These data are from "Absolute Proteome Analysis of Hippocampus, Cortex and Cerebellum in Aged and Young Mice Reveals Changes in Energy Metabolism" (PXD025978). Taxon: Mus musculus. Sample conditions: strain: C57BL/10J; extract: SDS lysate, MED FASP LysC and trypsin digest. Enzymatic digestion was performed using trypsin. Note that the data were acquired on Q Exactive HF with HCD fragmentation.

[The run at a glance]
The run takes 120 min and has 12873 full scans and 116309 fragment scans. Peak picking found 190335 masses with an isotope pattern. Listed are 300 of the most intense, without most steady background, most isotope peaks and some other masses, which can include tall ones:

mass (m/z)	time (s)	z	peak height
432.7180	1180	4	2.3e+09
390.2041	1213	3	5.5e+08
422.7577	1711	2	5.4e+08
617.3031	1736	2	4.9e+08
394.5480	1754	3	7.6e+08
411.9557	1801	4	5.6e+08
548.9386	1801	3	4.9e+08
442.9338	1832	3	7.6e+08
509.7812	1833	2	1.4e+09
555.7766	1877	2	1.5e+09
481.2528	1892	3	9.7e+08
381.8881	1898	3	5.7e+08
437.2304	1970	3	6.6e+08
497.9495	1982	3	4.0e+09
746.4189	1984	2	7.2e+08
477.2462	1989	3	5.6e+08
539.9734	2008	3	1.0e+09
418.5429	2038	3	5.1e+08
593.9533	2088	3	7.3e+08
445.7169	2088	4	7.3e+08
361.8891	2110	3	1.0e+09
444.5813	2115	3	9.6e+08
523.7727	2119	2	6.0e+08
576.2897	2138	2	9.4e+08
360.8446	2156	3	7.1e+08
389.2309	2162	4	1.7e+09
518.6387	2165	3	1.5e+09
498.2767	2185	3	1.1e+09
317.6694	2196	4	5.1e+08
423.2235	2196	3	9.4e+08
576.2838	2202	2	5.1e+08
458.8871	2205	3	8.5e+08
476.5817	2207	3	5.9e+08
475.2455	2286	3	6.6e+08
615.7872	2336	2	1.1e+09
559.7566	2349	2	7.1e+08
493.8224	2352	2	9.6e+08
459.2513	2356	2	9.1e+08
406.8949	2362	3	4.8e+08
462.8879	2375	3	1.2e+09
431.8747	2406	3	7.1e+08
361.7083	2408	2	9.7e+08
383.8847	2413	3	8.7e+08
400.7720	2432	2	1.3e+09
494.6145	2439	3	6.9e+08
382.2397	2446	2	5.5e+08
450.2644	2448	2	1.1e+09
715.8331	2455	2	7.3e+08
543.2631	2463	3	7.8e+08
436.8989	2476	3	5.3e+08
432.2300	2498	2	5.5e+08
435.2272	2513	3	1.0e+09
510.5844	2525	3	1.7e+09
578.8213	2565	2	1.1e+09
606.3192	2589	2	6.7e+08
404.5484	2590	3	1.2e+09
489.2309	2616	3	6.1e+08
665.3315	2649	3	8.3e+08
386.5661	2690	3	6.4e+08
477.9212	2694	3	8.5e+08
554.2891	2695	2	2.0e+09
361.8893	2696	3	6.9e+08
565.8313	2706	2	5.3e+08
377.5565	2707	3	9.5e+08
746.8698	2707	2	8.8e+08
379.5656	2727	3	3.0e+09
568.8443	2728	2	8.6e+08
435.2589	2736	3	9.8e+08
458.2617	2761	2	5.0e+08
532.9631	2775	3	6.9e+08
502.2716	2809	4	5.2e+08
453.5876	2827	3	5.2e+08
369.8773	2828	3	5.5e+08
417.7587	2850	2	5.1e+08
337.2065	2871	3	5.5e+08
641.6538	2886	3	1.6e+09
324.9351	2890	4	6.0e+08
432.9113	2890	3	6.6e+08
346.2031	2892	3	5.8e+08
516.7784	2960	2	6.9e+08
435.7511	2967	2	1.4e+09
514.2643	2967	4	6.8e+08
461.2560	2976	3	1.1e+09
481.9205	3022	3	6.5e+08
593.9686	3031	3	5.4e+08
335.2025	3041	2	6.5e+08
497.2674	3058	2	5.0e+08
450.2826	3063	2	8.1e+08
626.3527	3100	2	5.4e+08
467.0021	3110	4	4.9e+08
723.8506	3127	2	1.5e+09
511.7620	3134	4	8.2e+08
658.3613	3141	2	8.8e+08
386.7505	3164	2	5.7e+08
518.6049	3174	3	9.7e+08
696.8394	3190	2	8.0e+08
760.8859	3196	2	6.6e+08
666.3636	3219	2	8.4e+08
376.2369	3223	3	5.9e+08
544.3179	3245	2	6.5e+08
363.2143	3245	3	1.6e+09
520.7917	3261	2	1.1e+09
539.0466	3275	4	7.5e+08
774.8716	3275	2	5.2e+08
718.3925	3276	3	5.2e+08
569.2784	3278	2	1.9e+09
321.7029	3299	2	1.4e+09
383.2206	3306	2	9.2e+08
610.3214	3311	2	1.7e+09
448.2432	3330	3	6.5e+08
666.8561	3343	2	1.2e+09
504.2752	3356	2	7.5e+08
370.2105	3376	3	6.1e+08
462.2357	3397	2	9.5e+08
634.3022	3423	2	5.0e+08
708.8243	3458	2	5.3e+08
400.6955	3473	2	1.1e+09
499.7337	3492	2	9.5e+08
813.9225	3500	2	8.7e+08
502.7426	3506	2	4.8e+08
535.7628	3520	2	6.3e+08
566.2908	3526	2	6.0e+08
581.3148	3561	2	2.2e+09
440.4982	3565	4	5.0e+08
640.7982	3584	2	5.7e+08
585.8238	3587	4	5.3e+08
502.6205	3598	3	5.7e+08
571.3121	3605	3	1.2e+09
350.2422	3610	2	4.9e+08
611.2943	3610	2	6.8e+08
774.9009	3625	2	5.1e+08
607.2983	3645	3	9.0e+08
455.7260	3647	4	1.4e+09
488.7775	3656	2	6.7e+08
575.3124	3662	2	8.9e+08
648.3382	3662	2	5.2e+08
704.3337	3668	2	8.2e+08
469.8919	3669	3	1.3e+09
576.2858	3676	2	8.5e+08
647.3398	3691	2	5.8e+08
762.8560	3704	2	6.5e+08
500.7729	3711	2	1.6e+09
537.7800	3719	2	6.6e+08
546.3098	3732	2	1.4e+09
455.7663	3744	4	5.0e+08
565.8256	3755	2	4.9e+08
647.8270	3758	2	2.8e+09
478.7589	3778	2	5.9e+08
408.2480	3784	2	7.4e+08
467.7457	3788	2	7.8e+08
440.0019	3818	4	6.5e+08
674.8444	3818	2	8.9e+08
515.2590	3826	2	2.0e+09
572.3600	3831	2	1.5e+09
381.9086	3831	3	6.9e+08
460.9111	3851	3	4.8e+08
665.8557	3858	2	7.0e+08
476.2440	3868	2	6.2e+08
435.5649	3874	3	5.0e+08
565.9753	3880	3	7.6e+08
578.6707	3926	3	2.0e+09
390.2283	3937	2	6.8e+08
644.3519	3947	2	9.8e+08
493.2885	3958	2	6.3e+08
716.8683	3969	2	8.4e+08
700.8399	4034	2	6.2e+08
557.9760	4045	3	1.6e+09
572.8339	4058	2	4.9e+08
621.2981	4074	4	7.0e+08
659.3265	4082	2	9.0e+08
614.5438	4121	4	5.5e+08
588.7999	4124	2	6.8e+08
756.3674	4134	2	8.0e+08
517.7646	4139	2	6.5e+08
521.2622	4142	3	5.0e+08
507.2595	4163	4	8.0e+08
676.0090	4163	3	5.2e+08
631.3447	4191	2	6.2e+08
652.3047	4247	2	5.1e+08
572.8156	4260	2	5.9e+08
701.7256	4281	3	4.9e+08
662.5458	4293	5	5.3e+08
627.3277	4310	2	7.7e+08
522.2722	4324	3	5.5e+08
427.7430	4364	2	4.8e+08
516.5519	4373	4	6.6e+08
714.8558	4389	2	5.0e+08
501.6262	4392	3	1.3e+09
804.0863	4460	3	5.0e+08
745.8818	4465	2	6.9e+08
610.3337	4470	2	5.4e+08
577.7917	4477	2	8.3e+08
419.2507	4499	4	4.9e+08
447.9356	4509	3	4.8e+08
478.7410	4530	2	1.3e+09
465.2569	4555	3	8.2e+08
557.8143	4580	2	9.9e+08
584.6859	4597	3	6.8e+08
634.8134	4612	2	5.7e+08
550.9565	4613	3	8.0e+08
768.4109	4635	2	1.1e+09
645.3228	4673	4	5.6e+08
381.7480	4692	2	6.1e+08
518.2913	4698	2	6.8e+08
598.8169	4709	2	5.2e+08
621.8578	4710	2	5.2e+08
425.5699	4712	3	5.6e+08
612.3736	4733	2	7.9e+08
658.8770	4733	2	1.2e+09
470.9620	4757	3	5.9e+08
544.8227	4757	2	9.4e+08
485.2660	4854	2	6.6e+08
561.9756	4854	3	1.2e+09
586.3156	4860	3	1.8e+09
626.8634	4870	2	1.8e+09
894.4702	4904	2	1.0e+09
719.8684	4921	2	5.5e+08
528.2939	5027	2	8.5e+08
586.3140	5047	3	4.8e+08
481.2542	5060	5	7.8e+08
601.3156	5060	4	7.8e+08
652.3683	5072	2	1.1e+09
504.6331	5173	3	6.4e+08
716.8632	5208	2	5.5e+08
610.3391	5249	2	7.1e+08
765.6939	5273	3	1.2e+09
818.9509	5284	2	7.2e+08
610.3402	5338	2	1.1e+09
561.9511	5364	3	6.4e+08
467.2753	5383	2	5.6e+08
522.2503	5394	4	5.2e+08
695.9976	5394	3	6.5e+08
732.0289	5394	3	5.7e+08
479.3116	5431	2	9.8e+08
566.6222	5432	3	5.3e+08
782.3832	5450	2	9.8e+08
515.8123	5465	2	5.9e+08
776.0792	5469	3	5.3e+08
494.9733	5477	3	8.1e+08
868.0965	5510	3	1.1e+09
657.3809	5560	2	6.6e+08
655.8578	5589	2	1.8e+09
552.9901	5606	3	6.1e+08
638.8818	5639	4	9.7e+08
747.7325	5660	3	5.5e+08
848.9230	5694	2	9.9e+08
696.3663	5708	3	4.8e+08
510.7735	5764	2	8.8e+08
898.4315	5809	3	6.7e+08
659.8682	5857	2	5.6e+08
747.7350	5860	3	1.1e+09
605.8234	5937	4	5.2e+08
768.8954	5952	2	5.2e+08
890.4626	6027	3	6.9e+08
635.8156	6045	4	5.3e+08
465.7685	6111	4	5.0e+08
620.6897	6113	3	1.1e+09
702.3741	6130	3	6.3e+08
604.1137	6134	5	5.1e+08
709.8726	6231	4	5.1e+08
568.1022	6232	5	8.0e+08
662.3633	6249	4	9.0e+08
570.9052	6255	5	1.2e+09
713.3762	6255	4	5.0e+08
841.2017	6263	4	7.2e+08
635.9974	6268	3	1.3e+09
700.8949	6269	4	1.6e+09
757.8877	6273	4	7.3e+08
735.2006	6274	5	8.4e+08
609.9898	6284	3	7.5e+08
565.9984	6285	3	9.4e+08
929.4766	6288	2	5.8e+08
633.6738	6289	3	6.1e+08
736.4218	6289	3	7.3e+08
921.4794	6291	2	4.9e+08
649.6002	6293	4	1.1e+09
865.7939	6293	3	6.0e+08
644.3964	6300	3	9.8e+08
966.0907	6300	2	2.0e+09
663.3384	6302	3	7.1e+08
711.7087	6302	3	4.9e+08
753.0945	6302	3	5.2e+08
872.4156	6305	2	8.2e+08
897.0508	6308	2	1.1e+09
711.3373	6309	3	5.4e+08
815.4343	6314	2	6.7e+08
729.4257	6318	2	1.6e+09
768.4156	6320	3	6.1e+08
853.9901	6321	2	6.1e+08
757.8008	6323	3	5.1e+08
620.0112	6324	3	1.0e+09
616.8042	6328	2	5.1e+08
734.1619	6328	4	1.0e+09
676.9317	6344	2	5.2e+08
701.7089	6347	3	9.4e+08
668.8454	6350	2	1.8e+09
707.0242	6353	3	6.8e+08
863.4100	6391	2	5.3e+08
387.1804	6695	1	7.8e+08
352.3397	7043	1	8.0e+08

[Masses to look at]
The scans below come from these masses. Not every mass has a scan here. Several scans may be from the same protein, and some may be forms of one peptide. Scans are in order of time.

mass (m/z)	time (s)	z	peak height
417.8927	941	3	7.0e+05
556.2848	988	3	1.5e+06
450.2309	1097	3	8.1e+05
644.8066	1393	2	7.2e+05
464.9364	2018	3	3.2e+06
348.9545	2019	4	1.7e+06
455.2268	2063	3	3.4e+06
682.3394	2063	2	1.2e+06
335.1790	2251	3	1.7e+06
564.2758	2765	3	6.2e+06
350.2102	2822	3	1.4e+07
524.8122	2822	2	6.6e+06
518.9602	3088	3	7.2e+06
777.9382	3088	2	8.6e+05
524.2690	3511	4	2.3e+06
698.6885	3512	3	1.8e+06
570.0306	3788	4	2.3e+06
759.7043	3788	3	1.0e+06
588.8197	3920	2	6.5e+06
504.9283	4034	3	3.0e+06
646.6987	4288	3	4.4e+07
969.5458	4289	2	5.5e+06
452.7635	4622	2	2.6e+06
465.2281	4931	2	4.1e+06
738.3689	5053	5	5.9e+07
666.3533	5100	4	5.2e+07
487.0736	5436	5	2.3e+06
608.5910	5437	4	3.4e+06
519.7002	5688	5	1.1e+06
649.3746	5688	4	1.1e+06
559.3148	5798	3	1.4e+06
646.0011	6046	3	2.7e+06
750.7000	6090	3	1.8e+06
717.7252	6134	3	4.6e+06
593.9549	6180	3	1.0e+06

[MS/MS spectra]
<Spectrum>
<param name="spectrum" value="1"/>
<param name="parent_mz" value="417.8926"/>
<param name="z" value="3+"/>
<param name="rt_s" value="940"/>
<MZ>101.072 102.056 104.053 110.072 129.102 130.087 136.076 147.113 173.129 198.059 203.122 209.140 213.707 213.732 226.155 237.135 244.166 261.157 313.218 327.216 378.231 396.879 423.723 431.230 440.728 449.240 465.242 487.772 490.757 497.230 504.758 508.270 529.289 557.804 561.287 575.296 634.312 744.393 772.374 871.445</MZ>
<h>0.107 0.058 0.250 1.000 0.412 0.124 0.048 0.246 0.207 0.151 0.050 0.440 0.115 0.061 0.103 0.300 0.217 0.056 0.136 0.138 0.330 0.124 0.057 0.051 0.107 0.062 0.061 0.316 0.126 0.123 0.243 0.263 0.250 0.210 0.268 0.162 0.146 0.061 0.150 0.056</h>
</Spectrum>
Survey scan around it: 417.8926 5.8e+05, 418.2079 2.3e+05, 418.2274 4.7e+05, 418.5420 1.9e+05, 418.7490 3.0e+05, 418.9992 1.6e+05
Assigned peaks:
147.113	y1
244.166	y2
378.231	y6^2
508.270	y8^2
557.804	y9^2
237.135	b2
440.728	b7^2
504.758	b8^2
129.102	y1-H2O
130.087	y1-NH3
226.155	y2-H2O
209.140	a2
101.072	immonium Q
102.056	immonium E
104.053	immonium M
110.072	immonium H
Matches:
1) HVMEVRQQPK - 0.99

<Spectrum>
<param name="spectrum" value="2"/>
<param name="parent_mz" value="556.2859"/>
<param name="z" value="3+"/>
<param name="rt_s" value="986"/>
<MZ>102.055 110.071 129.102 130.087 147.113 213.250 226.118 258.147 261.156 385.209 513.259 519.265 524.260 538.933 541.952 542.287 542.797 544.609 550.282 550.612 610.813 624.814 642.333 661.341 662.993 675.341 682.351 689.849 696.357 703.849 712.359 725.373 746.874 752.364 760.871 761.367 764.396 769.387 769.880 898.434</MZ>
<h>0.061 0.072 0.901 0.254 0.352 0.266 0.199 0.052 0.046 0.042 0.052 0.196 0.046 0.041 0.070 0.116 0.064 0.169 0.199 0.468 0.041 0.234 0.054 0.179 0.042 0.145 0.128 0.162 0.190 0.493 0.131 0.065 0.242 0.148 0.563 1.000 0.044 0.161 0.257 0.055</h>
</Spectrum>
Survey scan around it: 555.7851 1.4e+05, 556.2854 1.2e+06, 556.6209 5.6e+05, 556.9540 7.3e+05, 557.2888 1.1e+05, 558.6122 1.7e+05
Assigned peaks:
147.113	y1
261.156	y2
898.434	y9
642.333	y13^2
385.209	b7^2
519.265	b10^2
624.814	b12^2
675.341	b13^2
703.849	b14^2
760.871	b15^2
129.102	y1-H2O
130.087	y1-NH3
752.364	b15-NH3^2
550.282	precursor-H2O^3
550.612	precursor-NH3^3
761.367	b15^2 13C
Matches:
1) [+42.0106]-ANRGATRPNGPNTGNK - 0.90

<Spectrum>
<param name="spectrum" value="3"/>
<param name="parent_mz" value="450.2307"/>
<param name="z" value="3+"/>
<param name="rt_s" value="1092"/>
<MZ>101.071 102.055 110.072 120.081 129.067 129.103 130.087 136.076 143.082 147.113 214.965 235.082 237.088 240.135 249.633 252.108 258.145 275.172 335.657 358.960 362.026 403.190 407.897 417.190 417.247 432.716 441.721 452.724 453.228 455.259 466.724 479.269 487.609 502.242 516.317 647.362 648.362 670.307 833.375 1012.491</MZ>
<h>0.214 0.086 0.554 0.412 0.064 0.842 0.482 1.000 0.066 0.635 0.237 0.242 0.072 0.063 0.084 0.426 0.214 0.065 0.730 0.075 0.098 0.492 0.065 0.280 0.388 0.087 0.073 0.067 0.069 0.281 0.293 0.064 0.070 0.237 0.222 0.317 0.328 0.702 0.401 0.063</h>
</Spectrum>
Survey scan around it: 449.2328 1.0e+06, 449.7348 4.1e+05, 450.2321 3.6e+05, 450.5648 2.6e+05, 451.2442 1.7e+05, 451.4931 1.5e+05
Assigned peaks:
147.113	y1
275.172	y2
417.247	y4
516.317	y5
249.633	b4^2
670.307	b6
335.657	b6^2
833.375	b7
417.190	b7^2
466.724	b8^2
502.242	b9^2
129.103	y1-H2O
130.087	y1-NH3
258.145	y2-NH3
143.082	int. AA
252.108	int. HGG
101.071	immonium Q
110.072	immonium H
120.081	immonium F
136.076	immonium Y
Matches:
1) FRHGGDYVAAQK - 0.99

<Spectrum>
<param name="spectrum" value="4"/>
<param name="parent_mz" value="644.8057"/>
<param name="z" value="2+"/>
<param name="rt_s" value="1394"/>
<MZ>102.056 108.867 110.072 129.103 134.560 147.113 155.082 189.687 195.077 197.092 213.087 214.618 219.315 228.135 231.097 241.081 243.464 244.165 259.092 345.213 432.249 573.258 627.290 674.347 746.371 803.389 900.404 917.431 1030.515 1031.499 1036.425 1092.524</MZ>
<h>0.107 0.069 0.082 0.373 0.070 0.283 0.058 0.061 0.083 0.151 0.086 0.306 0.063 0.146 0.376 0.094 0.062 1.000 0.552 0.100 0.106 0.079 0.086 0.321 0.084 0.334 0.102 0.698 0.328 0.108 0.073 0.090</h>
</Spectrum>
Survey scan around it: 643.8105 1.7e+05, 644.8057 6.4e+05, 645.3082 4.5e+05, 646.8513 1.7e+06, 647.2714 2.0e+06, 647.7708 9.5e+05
Assigned peaks:
147.113	y1
244.165	y2
345.213	y3
432.249	y4
674.347	y6
803.389	y7
917.431	y8
1030.515	y9
259.092	b2
129.103	y1-H2O
900.404	y8-NH3
241.081	b2-H2O
102.056	a1
231.097	a2
228.135	int. LN
Matches:
1) EELNENQSTPK - 0.99

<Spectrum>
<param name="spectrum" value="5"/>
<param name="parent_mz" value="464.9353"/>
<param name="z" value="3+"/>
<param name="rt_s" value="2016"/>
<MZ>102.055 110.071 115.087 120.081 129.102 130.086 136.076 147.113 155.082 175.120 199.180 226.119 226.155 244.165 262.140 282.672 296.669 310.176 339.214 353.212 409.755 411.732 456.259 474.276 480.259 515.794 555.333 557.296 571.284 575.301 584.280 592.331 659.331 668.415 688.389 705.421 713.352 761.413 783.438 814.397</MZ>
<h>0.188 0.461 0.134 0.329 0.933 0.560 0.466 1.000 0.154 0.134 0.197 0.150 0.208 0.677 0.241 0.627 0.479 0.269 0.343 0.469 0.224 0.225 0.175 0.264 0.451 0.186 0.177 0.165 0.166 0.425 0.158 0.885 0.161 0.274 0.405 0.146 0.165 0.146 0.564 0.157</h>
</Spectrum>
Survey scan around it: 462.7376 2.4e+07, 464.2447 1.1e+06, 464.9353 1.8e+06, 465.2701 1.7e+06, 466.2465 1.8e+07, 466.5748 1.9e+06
Assigned peaks:
147.113	y1
244.165	y2
575.301	y5
688.389	y6
592.331	b5
296.669	b5^2
705.421	b6
353.212	b6^2
409.755	b7^2
474.276	b8^2
129.102	y1-H2O
130.086	y1-NH3
226.155	y2-H2O
557.296	y5-H2O
515.794	b9-H2O^2
102.055	immonium E
110.071	immonium H
Matches:
1) ALRNHLLETTPK - 0.90

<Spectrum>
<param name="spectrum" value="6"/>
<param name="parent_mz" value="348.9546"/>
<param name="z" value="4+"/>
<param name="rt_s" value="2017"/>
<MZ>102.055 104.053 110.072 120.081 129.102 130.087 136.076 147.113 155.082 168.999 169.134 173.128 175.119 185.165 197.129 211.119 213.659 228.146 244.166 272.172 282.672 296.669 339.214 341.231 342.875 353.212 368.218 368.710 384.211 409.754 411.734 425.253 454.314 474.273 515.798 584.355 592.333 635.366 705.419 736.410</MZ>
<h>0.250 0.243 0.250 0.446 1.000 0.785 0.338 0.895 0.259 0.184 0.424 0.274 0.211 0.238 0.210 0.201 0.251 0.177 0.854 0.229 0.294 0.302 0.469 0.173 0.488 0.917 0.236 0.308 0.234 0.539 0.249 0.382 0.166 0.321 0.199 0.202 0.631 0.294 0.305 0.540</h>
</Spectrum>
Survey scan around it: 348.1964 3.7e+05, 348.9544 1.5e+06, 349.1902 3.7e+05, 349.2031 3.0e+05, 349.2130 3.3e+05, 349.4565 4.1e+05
The same neutral mass as scan 5, at another charge and at about the same time. Shared peaks include that scan's b5, b5^2, b6, b6^2, b7^2, b8^2, y1 and y2.
Assigned peaks:
147.113	y1
244.166	y2
341.231	b3
592.333	b5
296.669	b5^2
705.419	b6
353.212	b6^2
409.754	b7^2
474.273	b8^2
129.102	y1-H2O
130.087	y1-NH3
515.798	b9-H2O^2
102.055	immonium E
110.072	immonium H
Matches:
1) ALRNHLLETTPK - 0.99

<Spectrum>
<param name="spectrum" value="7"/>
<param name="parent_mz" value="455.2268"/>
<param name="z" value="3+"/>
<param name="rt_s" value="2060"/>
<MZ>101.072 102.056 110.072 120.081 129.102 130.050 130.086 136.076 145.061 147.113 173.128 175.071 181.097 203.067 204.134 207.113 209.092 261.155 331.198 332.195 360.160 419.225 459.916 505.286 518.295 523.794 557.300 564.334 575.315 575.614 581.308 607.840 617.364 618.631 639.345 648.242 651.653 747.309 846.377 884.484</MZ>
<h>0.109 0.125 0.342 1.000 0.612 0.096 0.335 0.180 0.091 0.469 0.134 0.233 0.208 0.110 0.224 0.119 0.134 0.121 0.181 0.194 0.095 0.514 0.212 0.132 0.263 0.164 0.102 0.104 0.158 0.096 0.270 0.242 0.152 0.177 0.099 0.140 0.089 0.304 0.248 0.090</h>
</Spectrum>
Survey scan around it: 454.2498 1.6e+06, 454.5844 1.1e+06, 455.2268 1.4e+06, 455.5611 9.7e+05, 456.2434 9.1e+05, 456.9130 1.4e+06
Assigned peaks:
147.113	y1
204.134	y2
332.195	y4
419.225	y5
518.295	y6
617.364	y7
523.794	y11^2
581.308	y12^2
203.067	b2
648.242	b6
747.309	b7
846.377	b8
129.102	y1-H2O
130.086	y1-NH3
175.071	a2
145.061	int. SG
Matches:
1) DSDCRAVVVSGAGK - 0.99

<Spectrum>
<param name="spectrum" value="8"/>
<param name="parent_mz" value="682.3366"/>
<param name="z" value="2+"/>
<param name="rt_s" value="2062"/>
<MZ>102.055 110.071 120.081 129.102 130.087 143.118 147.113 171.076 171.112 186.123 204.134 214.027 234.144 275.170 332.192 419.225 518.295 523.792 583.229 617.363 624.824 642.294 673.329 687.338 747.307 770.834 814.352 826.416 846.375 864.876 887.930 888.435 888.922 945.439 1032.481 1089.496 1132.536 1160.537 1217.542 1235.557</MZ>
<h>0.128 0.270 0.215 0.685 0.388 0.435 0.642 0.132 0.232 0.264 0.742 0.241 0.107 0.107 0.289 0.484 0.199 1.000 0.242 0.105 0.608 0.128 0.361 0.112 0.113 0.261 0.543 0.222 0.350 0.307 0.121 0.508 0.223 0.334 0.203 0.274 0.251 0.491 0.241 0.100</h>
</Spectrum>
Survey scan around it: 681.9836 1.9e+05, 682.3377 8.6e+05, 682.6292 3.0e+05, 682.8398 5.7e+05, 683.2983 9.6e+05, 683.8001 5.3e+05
Same neutral mass as scan 7, in a different charge state and at about the same time. Recurring here: scan 7's b8, y1, y2, y4, y5, y6, y7 and y11^2.
Assigned peaks:
147.113	y1
204.134	y2
275.170	y3
332.192	y4
419.225	y5
518.295	y6
617.363	y7
523.792	y11^2
624.824	y13^2
747.307	b7
846.375	b8
945.439	b9
1032.481	b10
1089.496	b11
1160.537	b12
1217.542	b13
129.102	y1-H2O
130.087	y1-NH3
186.123	y2-H2O
1132.536	a12
673.329	precursor-H2O^2
143.118	int. AV-CO
171.112	int. AV
Matches:
1) DSDCRAVVVSGAGK - 0.99

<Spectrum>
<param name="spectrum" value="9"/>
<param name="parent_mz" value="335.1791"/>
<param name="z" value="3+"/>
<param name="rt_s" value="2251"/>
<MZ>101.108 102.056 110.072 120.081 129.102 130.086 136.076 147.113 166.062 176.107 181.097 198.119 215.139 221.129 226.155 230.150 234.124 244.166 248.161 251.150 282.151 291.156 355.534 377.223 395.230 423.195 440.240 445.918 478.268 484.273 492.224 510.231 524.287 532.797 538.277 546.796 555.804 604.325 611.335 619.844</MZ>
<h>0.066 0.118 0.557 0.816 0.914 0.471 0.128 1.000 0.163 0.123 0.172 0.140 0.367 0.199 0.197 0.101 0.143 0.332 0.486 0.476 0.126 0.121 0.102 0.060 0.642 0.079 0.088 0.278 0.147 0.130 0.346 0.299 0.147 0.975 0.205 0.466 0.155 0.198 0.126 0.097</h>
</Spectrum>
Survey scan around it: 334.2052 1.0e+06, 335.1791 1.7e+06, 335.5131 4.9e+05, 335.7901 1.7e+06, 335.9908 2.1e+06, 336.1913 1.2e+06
Assigned peaks:
147.113	y1
248.161	y2
395.230	y3
198.119	y3^2
251.150	b2
423.195	b4
510.231	b5
129.102	y1-H2O
130.086	y1-NH3
230.150	y2-H2O
377.223	y3-H2O
492.224	b5-H2O
101.108	immonium K
110.072	immonium H
120.081	immonium F
Matches:
1) IHN[+0.9840]GSVFTK - 0.85
2) GIHDSFVTK - 0.10
The evidence is split between these peptides.

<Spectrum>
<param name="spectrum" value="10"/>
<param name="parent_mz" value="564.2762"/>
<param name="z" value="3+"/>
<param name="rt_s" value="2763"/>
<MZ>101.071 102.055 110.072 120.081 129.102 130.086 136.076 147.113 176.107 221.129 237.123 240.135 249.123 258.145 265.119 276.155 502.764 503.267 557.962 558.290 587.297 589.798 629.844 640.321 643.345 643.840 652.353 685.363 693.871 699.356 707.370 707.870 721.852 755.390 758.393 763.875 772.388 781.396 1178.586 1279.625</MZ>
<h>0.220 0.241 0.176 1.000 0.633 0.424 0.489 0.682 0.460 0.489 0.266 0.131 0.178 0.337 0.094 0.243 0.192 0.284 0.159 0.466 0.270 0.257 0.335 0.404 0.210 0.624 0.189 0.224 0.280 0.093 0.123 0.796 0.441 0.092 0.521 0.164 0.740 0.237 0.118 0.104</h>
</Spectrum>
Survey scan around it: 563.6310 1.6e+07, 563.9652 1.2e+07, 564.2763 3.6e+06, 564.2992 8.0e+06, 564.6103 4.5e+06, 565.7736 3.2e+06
Assigned peaks:
147.113	y1
276.155	y2
1178.586	y10
589.798	y10^2
1279.625	y11
640.321	y11^2
721.852	y12^2
249.123	b2
129.102	y1-H2O
130.086	y1-NH3
258.145	y2-H2O
221.129	a2
237.123	int. TY-CO
265.119	int. TY
101.071	immonium Q
102.055	immonium E
120.081	immonium F
136.076	immonium Y
Matches:
1) FTYTGTEMRTVQEK - 0.90

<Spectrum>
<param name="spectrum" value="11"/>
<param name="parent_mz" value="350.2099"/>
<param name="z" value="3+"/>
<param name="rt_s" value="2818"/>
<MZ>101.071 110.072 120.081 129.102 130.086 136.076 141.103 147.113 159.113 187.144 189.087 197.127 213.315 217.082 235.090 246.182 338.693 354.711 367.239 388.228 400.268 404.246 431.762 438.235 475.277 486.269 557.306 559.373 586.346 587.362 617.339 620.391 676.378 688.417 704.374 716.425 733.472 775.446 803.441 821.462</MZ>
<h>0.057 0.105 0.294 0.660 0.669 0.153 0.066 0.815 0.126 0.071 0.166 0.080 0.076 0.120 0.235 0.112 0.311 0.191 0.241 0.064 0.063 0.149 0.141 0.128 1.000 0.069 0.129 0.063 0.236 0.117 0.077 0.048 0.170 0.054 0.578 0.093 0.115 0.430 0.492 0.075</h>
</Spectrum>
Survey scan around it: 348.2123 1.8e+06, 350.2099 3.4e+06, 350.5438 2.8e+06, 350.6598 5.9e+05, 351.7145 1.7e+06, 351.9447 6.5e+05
Assigned peaks:
147.113	y1
246.182	y2
197.127	y3^2
620.391	y5
733.472	y6
367.239	y6^2
431.762	y7^2
475.277	y8^2
803.441	b7
129.102	y1-H2O
130.086	y1-NH3
159.113	a2
775.446	a7
189.087	int. SE-CO
217.082	int. SE
486.269	int. SELR
120.081	immonium F
Matches:
1) VSELRAFVK - 0.99

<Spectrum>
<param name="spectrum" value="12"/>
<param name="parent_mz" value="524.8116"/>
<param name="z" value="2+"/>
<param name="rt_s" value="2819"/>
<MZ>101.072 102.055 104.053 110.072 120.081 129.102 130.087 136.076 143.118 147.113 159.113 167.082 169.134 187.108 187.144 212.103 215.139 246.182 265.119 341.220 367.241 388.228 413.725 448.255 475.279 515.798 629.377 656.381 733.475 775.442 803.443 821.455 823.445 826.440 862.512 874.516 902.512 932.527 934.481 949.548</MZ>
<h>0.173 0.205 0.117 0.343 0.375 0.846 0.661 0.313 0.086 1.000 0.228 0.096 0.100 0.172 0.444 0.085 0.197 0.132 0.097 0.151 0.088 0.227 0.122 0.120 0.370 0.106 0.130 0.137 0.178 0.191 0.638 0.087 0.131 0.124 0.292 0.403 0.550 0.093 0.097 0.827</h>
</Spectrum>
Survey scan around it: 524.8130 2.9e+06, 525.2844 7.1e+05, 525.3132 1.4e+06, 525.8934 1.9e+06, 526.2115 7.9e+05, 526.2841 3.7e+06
The same neutral mass as scan 11, in a different charge state and at about the same time. Shared peaks include that scan's b7, y1, y2, y6, y6^2 and y8^2.
Assigned peaks:
147.113	y1
246.182	y2
733.475	y6
367.241	y6^2
862.512	y7
949.548	y8
475.279	y8^2
187.108	b2
656.381	b6
803.443	b7
902.512	b8
129.102	y1-H2O
130.087	y1-NH3
932.527	y8-NH3
159.113	a2
874.516	a8
102.055	immonium E
120.081	immonium F
Matches:
1) VSELRAFVK - 0.99

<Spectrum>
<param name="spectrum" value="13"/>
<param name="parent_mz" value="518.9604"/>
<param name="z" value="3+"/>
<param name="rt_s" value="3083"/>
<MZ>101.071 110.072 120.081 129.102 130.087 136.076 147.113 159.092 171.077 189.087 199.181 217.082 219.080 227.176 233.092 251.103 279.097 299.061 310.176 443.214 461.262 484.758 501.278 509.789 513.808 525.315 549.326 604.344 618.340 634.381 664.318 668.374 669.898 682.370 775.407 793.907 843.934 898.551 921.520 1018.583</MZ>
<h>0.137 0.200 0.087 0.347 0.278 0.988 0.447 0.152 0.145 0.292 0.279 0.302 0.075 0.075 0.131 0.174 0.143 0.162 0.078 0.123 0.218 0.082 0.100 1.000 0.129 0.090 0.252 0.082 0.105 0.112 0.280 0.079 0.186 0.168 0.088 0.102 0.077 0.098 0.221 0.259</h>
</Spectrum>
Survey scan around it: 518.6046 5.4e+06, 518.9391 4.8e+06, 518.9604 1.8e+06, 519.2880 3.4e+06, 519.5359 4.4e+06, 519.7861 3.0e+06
Assigned peaks:
147.113	y1
898.551	y9
513.808	y11^2
549.326	y12^2
634.381	y14^2
669.898	y15^2
217.082	b2
129.102	y1-H2O
130.087	y1-NH3
189.087	a2
Matches:
1) SEAGLAGAPARAVSAVK - 0.90

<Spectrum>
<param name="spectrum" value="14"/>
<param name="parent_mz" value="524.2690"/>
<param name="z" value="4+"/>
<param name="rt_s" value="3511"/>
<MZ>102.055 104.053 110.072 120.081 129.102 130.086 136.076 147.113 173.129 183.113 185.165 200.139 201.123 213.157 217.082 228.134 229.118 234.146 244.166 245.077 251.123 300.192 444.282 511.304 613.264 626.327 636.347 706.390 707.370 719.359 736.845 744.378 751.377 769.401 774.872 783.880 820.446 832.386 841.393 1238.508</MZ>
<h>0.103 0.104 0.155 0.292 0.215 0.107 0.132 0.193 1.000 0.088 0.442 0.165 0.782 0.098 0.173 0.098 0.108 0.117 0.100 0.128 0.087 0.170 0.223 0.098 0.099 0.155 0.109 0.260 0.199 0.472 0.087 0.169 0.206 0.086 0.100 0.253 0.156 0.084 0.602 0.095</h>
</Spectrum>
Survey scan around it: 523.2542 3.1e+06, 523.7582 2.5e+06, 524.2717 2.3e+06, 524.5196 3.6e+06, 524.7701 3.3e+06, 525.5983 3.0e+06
Assigned peaks:
147.113	y1
234.146	y2
444.282	y4
511.304	y10^2
626.327	y12^2
719.359	y14^2
783.880	y15^2
841.393	y16^2
201.123	b2
300.192	b3
129.102	y1-H2O
130.086	y1-NH3
774.872	y15-H2O^2
832.386	y16-H2O^2
183.113	b2-H2O
173.129	a2
217.082	int. DE-CO
229.118	int. ID
245.077	int. DE
102.055	immonium E
110.072	immonium H
Matches:
1) SLVIDEGEDDLGRGGHPLSK - 0.99

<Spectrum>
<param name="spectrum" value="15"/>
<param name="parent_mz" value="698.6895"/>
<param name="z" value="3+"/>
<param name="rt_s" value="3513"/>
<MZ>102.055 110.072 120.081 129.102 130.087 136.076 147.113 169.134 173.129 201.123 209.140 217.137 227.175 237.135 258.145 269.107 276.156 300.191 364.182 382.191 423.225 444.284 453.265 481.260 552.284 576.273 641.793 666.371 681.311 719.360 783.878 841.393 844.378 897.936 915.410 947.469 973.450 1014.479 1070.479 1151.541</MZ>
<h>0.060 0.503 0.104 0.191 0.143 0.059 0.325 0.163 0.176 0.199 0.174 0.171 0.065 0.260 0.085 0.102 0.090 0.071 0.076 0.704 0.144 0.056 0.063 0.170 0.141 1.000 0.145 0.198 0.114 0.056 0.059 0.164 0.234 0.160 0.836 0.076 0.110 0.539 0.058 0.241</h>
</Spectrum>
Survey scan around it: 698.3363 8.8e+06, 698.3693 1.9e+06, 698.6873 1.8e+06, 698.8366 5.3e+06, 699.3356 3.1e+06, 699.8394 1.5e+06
The same neutral mass as scan 14, at another charge and at about the same time. The peaks in common include that scan's b2, b3, y1, y4, y14^2, y15^2 and y16^2.
Assigned peaks:
147.113	y1
444.284	y4
719.360	y14^2
783.878	y15^2
841.393	y16^2
897.936	y17^2
947.469	y18^2
201.123	b2
300.191	b3
129.102	y1-H2O
130.087	y1-NH3
173.129	a2
102.055	immonium E
110.072	immonium H
Matches:
1) SLVIDEGEDDLGRGGHPLSK - 0.90
Probable co-eluting peptide: LMHVAYEEFEK, 2+, precursor 698.34. Ions: y2 276.156, b3 382.191, y3 423.225, b4 481.260, y5 681.311, y6 844.378, y7 915.410, b8 973.450, y8 1014.479, y9 1151.541

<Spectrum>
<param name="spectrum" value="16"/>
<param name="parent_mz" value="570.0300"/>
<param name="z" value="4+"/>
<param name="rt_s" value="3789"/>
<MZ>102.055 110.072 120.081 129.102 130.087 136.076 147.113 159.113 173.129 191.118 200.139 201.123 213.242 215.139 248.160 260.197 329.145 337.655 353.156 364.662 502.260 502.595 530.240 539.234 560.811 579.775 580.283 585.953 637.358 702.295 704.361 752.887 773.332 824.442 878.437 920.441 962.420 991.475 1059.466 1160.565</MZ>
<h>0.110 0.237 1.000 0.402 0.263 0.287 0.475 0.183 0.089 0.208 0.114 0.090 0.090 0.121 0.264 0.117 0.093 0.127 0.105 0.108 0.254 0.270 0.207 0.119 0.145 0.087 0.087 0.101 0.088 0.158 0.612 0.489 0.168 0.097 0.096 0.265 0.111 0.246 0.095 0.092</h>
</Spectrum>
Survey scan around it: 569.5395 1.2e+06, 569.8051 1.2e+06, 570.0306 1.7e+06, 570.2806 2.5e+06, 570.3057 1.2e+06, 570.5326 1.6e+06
Assigned peaks:
147.113	y1
248.160	y2
704.361	y12^2
752.887	y13^2
502.260	y13^3
580.283	y15^3
353.156	b3
539.234	b4
702.295	b5
773.332	b6
129.102	y1-H2O
130.087	y1-NH3
215.139	y4-NH3^2
173.129	int. VT-CO
201.123	int. VT
102.055	immonium E
110.072	immonium H
120.081	immonium F
136.076	immonium Y
502.595	y13^3 13C
Matches:
1) NTHWYAPPERTESFDVVTK - 0.90

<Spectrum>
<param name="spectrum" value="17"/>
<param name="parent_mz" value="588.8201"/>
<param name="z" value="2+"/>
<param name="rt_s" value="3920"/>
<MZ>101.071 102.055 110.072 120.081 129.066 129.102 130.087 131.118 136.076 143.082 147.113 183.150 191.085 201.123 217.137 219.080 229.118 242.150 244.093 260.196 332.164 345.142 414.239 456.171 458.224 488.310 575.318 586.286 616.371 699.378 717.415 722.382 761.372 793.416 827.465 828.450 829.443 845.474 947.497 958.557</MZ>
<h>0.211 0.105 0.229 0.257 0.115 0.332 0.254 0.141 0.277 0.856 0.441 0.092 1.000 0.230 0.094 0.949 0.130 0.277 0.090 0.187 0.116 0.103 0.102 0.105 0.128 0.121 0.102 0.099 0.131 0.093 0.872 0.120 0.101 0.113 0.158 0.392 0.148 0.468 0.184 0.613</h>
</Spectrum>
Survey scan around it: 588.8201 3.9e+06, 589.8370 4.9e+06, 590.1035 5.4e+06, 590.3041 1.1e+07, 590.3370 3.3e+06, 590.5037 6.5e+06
Assigned peaks:
147.113	y1
260.196	y2
488.310	y4
616.371	y5
717.415	y6
845.474	y7
958.557	y8
219.080	b2
332.164	b3
129.102	y1-H2O
130.087	y1-NH3
827.465	y7-H2O
828.450	y7-NH3
414.239	y7-H2O^2
191.085	a2
201.123	int. DI-CO
229.118	int. DI
242.150	int. LQ
244.093	int. QD
345.142	int. TQD
458.224	int. TQDI
101.071	immonium Q
Matches:
1) SMLQTQDIIK - 0.99

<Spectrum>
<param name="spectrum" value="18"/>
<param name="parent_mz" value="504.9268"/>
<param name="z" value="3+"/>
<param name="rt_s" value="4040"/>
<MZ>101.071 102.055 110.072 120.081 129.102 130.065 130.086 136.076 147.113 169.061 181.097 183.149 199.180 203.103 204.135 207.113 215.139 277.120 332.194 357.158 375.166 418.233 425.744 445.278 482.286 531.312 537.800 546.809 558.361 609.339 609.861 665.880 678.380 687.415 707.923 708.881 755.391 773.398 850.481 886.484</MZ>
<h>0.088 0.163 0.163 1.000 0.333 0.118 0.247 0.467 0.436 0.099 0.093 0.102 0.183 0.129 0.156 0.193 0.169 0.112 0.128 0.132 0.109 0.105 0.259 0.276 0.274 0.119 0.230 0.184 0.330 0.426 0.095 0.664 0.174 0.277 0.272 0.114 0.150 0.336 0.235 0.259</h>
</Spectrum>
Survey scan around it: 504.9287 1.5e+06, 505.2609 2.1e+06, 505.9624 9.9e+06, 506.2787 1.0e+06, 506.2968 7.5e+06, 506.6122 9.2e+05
Assigned peaks:
147.113	y1
687.415	y6
850.481	y7
425.744	y7^2
482.286	y8^2
546.809	y9^2
129.102	y1-H2O
130.086	y1-NH3
537.800	y9-H2O^2
169.061	b2-H2O
102.055	a1
277.120	int. FE
120.081	immonium F
136.076	immonium Y
Matches:
1) EGSFELYGDRVLK - 0.90

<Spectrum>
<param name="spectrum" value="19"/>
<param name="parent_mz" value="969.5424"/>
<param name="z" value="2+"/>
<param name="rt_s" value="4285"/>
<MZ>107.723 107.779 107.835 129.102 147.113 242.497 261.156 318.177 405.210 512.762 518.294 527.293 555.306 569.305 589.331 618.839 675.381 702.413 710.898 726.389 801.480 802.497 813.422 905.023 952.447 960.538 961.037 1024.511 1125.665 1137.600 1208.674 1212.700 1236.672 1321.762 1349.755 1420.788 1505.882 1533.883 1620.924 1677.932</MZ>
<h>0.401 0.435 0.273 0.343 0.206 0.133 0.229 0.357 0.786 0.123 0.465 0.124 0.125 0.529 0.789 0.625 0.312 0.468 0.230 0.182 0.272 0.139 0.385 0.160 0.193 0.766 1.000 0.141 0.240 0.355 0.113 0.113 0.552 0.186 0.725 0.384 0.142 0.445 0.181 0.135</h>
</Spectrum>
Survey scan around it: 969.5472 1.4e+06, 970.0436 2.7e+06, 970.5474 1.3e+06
Assigned peaks:
147.113	y1
261.156	y2
318.177	y3
405.210	y4
518.294	y5
589.331	y6
702.413	y7
801.480	y8
1125.665	y11
1212.700	y12
905.023	y17^2
527.293	b4
726.389	b6
813.422	b7
1024.511	b9
512.762	b9^2
1137.600	b10
569.305	b10^2
1236.672	b11
618.839	b11^2
1349.755	b12
675.381	b12^2
1420.788	b13
710.898	b13^2
1533.883	b14
1677.932	b16
129.102	y1-H2O
1208.674	a11
1321.762	a12
1505.882	a14
960.538	precursor-H2O^2
961.037	precursor-NH3^2
Matches:
1) ELQRQASPNIVIALSGNK - 0.99

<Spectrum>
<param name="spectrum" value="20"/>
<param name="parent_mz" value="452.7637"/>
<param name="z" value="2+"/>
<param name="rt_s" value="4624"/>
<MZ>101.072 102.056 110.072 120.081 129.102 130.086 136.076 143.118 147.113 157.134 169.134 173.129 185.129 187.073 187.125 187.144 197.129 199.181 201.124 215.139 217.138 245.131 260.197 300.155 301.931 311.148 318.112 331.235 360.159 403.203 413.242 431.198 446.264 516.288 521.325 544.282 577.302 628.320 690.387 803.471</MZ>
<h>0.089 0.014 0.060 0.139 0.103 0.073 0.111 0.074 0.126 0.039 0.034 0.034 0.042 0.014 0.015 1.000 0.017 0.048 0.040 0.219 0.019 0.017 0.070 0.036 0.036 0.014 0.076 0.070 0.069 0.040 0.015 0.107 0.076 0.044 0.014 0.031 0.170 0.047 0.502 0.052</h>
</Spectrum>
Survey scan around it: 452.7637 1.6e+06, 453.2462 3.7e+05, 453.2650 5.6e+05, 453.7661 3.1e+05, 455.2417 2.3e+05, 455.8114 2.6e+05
Assigned peaks:
147.113	y1
260.197	y2
331.235	y3
446.264	y4
577.302	y5
690.387	y6
803.471	y7
215.139	b2
129.102	y1-H2O
130.086	y1-NH3
197.129	b2-H2O
187.144	a2
157.134	int. AL-CO
185.129	int. AL
187.073	int. DA
217.138	int. LM-CO
245.131	int. LM
300.155	int. DAL
318.112	int. MDA
360.159	int. LMD
431.198	int. LMDA
Matches:
1) TLLMDALK - 0.99

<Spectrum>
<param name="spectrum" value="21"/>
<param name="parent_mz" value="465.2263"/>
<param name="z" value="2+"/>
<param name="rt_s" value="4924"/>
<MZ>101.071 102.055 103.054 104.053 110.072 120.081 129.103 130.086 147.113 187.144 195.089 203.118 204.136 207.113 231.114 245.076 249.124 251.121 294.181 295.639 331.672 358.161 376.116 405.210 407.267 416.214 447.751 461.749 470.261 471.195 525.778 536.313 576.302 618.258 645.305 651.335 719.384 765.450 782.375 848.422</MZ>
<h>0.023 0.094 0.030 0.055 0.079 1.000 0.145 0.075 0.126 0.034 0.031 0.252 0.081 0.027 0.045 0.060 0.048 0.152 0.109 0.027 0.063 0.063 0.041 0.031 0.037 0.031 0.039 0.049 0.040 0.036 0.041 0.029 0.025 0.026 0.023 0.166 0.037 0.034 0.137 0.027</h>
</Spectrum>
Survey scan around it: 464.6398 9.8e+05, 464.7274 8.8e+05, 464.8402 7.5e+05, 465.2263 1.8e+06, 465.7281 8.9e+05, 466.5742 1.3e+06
Assigned peaks:
147.113	y1
294.181	y2
407.267	y3
536.313	y4
651.335	y5
782.375	y6
129.103	y1-H2O
130.086	y1-NH3
618.258	b5-H2O
251.121	a2
245.076	int. DE
358.161	int. DEL
376.116	int. MDE
102.055	immonium E
104.053	immonium M
120.081	immonium F
Matches:
1) FMDELFK - 0.99

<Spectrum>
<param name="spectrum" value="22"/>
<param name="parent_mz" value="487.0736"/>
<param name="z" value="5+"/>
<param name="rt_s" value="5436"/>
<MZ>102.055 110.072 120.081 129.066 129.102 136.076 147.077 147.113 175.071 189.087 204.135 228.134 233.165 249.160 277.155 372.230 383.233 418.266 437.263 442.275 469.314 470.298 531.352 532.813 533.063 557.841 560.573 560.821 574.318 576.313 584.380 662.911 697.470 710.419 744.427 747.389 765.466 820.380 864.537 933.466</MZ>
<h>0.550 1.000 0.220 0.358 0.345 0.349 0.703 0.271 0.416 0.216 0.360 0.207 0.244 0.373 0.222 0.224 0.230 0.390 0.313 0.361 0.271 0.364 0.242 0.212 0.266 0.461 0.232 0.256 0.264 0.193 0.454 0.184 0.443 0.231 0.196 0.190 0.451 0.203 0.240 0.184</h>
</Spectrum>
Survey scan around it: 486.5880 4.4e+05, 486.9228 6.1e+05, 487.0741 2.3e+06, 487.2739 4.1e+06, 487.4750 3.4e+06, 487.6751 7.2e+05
Assigned peaks:
147.113	y1
204.135	y2
418.266	y4
531.352	y5
765.466	y7
383.233	y7^2
864.537	y8
557.841	y10^2
372.230	y10^3
662.911	y12^2
442.275	y12^3
175.071	b2
129.102	y1-H2O
147.077	a2
102.055	immonium E
110.072	immonium H
136.076	immonium Y
Matches:
1) SSEYERIEIPIHIVPHITIGK - 0.90

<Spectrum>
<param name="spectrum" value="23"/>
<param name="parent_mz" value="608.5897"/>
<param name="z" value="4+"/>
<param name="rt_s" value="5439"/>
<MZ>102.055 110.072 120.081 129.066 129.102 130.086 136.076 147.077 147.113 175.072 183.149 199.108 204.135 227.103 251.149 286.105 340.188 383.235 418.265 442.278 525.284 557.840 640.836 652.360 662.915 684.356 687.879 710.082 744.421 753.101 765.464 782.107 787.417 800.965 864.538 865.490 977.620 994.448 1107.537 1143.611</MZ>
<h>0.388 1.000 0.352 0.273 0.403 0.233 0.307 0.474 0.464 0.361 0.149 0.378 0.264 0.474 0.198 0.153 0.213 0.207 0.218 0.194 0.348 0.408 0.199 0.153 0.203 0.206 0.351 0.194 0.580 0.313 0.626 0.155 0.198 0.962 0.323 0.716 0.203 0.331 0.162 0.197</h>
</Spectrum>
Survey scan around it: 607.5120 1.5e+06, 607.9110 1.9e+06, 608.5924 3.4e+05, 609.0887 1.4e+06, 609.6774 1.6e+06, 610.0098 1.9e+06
The same neutral mass as scan 22, at another charge and at about the same time. The peaks in common include that scan's y2, y4, y7, y7^2, y8, y10^2, y12^2 and y12^3.
Assigned peaks:
147.113	y1
204.135	y2
418.265	y4
765.464	y7
383.235	y7^2
864.538	y8
977.620	y9
557.840	y10^2
662.915	y12^2
442.278	y12^3
710.082	y18^3
753.101	y19^3
782.107	y20^3
175.072	b2
994.448	b8
1107.537	b9
129.102	y1-H2O
130.086	y1-NH3
286.105	b3-H2O
147.077	a2
251.149	int. IH
340.188	int. EIP
102.055	immonium E
110.072	immonium H
136.076	immonium Y
Matches:
1) SSEYERIEIPIHIVPHITIGK - 0.99

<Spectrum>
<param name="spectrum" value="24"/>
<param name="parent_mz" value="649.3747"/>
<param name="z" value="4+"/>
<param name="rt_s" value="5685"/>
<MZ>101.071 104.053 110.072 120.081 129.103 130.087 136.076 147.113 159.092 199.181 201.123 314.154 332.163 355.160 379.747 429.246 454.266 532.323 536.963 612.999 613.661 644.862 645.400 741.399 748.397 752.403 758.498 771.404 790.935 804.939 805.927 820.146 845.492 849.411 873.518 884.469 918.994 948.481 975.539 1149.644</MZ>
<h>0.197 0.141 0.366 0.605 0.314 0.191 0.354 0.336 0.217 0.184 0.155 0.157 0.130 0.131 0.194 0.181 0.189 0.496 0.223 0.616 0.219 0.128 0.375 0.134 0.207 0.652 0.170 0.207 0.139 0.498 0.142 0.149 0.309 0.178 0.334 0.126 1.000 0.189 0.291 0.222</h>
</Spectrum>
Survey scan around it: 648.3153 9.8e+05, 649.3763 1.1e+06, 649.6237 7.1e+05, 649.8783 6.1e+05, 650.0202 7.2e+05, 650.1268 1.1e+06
Assigned peaks:
147.113	y1
532.323	y4
645.400	y5
758.498	y6
379.747	y6^2
873.518	y7
748.397	b12^2
804.939	b13^2
536.963	b13^3
918.994	b15^2
612.999	b15^3
975.539	b16^2
129.103	y1-H2O
130.087	y1-NH3
644.862	precursor-H2O^4
201.123	int. TV
101.071	immonium Q
104.053	immonium M
110.072	immonium H
120.081	immonium F
Matches:
1) HMFVLRERPETVLIDLIQRTK - 0.90

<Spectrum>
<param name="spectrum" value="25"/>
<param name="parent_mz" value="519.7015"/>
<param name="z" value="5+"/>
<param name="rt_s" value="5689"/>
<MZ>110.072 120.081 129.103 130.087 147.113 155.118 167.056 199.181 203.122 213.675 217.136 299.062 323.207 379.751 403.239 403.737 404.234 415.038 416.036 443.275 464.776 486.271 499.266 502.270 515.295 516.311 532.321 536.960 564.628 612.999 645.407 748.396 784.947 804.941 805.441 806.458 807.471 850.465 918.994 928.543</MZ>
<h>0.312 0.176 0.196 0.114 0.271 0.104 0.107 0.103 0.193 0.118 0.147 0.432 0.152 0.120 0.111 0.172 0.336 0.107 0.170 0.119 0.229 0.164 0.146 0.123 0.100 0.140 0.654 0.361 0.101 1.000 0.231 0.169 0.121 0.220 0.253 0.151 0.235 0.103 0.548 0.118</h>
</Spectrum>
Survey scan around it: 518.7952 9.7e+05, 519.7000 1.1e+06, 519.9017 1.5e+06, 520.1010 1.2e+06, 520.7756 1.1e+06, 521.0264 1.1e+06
The same neutral mass as scan 24, in a different charge state and at about the same time. The peaks in common include scan 24's b13^2, b13^3, b15^2, b15^3, y1, y4, y5 and y6^2.
Assigned peaks:
147.113	y1
532.321	y4
645.407	y5
323.207	y5^2
379.751	y6^2
748.396	b12^2
499.266	b12^3
804.941	b13^2
536.960	b13^3
918.994	b15^2
612.999	b15^3
129.103	y1-H2O
130.087	y1-NH3
515.295	y4-NH3
110.072	immonium H
120.081	immonium F
805.441	b13^2 13C
Matches:
1) HMFVLRERPETVLIDLIQRTK - 0.90

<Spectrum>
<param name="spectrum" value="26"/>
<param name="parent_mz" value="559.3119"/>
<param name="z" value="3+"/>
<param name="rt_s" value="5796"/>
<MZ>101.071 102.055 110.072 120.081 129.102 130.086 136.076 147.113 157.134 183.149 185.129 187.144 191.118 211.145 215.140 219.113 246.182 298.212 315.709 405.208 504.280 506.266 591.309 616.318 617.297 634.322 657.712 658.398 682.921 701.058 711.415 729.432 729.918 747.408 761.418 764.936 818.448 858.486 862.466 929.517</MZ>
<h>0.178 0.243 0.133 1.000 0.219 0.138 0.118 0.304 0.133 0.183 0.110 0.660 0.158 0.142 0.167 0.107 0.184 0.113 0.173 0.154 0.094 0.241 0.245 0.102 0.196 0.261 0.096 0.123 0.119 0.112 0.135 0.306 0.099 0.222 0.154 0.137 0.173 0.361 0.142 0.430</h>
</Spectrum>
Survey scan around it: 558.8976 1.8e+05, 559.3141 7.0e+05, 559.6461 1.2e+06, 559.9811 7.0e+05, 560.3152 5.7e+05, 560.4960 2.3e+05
Assigned peaks:
147.113	y1
246.182	y2
506.266	y4
634.322	y5
747.408	y6
818.448	y7
764.936	y14^2
219.113	b2
658.398	b6
858.486	b8
929.517	b9
129.102	y1-H2O
130.086	y1-NH3
616.318	y5-H2O
617.297	y5-NH3
191.118	a2
157.134	int. AI-CO
185.129	int. AI
101.071	immonium Q
102.055	immonium E
120.081	immonium F
Matches:
1) FAIRGLAEALQMEVK - 0.99

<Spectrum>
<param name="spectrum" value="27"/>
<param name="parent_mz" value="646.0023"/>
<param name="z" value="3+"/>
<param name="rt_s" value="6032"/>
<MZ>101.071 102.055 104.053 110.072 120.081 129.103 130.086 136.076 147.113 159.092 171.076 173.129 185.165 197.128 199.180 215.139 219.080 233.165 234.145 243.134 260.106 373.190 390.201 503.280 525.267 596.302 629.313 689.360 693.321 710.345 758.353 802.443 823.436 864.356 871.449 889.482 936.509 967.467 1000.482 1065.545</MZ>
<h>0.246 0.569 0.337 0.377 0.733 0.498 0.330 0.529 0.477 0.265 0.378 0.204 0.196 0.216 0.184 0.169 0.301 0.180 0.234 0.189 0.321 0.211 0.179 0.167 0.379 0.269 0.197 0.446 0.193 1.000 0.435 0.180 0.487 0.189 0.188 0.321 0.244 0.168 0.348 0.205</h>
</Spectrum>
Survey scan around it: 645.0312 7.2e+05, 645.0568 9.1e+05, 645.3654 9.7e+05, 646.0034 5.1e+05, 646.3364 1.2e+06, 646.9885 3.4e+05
Assigned peaks:
147.113	y1
234.145	y2
525.267	y4
596.302	y5
710.345	y6
823.436	y7
936.509	y8
1065.545	y9
260.106	b2
373.190	b3
629.313	b5
758.353	b6
871.449	b7
1000.482	b8
129.103	y1-H2O
130.086	y1-NH3
693.321	y6-NH3
215.139	int. EL-CO
243.134	int. EL
101.071	immonium Q
102.055	immonium E
104.053	immonium M
136.076	immonium Y
Matches:
1) MQLQQELELLNAYQSK - 0.99

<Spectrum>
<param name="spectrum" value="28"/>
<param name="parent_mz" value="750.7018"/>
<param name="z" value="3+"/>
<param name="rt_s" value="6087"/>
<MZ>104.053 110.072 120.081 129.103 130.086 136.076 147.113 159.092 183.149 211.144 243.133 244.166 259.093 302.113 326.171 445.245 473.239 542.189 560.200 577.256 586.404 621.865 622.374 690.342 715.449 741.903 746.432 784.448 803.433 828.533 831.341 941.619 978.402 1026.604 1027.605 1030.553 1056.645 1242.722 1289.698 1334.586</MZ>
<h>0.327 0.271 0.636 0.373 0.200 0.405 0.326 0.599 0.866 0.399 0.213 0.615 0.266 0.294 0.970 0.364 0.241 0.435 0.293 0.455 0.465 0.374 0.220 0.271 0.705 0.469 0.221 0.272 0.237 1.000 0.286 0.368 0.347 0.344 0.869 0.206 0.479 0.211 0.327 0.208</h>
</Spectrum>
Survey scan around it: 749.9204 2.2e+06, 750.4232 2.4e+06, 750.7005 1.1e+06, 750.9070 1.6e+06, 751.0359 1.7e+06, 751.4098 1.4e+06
Assigned peaks:
147.113	y1
577.256	y6
690.342	y7
803.433	y8
1030.553	y11
831.341	b7
978.402	b8
1334.586	b12
129.103	y1-H2O
130.086	y1-NH3
120.081	immonium F
Matches:
1) RDENVCNFLEGGLLIGGSDNK - 0.90
Probable co-eluting peptide: EEWDIIEGLIRK, 2+, precursor 750.91. Ions: b2 259.093, b4 560.200, y5 586.404, y6 715.449, y7 828.533, y8 941.619, y9 1056.645, y10 1242.722

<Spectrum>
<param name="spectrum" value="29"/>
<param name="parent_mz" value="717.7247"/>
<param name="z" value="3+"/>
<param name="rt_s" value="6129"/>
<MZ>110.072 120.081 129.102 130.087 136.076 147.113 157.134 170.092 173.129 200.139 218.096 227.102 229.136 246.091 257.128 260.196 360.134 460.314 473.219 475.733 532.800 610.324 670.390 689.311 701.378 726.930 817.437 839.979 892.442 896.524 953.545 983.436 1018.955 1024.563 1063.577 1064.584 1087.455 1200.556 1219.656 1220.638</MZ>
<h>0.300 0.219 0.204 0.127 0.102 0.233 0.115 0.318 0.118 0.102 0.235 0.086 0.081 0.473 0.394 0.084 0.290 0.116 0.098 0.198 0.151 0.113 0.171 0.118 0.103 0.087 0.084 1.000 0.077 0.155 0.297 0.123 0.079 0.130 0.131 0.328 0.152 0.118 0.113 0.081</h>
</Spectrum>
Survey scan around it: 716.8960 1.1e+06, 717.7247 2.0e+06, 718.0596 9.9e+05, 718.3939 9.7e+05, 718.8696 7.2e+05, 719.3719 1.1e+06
Assigned peaks:
147.113	y1
260.196	y2
460.314	y4
670.390	y12^2
726.930	y13^2
839.979	y15^2
896.524	y16^2
953.545	y17^2
246.091	b2
360.134	b3
473.219	b4
129.102	y1-H2O
130.087	y1-NH3
218.096	a2
227.102	int. PE
Matches:
1) NMNLPEIPRNINIGDISIK - 0.90

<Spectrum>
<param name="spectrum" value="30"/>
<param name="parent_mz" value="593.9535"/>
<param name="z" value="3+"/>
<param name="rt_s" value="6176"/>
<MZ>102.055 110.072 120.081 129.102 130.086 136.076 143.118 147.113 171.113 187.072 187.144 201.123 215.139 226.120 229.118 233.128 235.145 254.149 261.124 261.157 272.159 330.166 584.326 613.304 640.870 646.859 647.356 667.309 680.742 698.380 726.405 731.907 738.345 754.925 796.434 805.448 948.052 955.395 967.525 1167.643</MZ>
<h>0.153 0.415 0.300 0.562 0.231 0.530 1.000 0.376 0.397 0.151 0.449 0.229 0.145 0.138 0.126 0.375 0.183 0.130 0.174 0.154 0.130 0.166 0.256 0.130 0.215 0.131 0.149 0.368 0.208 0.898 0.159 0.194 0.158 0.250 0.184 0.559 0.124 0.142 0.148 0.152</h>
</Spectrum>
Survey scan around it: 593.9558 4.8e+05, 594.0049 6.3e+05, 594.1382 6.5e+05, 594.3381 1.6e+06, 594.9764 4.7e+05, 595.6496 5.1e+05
Assigned peaks:
147.113	y1
667.309	y7
738.345	y8
955.395	y10
171.113	b2
613.304	b6
129.102	y1-H2O
130.086	y1-NH3
143.118	a2
254.149	int. GPV
Matches:
1) LGPVDMLVNCAGTSMSGK - 0.90

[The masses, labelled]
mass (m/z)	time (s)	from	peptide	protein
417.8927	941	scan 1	HVMEVRQQPK	Taok1
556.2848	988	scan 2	[+42.0106]-ANRGATRPNGPNTGNK	Rab5a
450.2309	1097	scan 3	FRHGGDYVAAQK	Oscp1
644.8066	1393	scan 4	EELNENQSTPK	Taok1
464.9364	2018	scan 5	ALRNHLLETTPK	Taok1
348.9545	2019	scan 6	ALRNHLLETTPK	Taok1
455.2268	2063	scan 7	DSDCRAVVVSGAGK	Ech1
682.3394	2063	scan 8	DSDCRAVVVSGAGK	Ech1
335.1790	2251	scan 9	IHN[+0.9840]GSVFTK	Brcc3 (or a close relative)
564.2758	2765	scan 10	FTYTGTEMRTVQEK	Brcc3
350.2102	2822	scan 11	VSELRAFVK	St13
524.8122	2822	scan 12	VSELRAFVK	St13
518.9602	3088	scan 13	SEAGLAGAPARAVSAVK	Ap3s1
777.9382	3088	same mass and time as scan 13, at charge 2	SEAGLAGAPARAVSAVK	Ap3s1
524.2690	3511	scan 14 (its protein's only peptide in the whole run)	SLVIDEGEDDLGRGGHPLSK	Ccs (rests on one peptide)
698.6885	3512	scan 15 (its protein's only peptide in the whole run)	SLVIDEGEDDLGRGGHPLSK	Ccs (rests on one peptide)
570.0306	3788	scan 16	NTHWYAPPERTESFDVVTK	Cldnd1
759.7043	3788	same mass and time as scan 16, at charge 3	NTHWYAPPERTESFDVVTK	Cldnd1
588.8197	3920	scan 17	SMLQTQDIIK	Ech1
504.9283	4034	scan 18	EGSFELYGDRVLK	Oscp1
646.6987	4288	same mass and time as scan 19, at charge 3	ELQRQASPNIVIALSGNK	Rab5a
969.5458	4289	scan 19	ELQRQASPNIVIALSGNK	Rab5a
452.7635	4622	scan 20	TLLMDALK	Mettl16
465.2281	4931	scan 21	FMDELFK	Oscp1
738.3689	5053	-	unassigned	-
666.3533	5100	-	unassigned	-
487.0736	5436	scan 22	SSEYERIEIPIHIVPHITIGK	Brcc3
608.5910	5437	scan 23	SSEYERIEIPIHIVPHITIGK	Brcc3
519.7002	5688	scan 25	HMFVLRERPETVLIDLIQRTK	Taok1
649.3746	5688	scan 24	HMFVLRERPETVLIDLIQRTK	Taok1
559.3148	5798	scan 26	FAIRGLAEALQMEVK	Kdsr
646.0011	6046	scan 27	MQLQQELELLNAYQSK	Taok1
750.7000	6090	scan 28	RDENVCNFLEGGLLIGGSDNK	Ap3s1
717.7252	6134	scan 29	NMNLPEIPRNINIGDISIK	Ap3s1
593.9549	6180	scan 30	LGPVDMLVNCAGTSMSGK	Kdsr

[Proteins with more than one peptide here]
- Scans 1, 4, 5, 6, 24, 25 and 27: 5 peptides of Serine/threonine-protein kinase TAO1 (Taok1, Q5F2E8). These scans cover residues 278-298, 568-578, 704-713, 739-750 and 803-818 of its 1001 residues.
- Scans 2 and 19: 2 peptides of Ras-related protein Rab-5A (Rab5a, Q9CQD1). These scans cover residues 2-17 and 117-134 of its 215 residues.
- Scans 3, 18 and 21: 3 peptides of Protein OSCP1 (Oscp1, Q8BHW2). These scans cover residues 51-57 and 221-245 of its 379 residues.
- Scans 7, 8 and 17: 2 peptides of Delta(3,5)-Delta(2,4)-dienoyl-CoA isomerase, mitochondrial (Ech1, O35459). These scans cover residues 98-111 and 299-308 of its 327 residues.
- Scans 9, 10, 22 and 23: 3 peptides of Lys-63-specific deubiquitinase BRCC36 (Brcc3, P46737). These scans cover residues 52-65, 181-201 and 237-245 of its 291 residues. 1 of the peptides could also come from a close relative.
- Scans 13, 28 and 29: 3 peptides of AP-3 complex subunit sigma-1 (Ap3s1, Q9DCR2). These scans cover residues 42-62 and 150-185 of its 193 residues.
- Scans 26 and 30: 2 peptides of 3-ketodihydrosphingosine reductase (Kdsr, Q6GV12). These scans cover residues 112-129 and 191-205 of its 332 residues.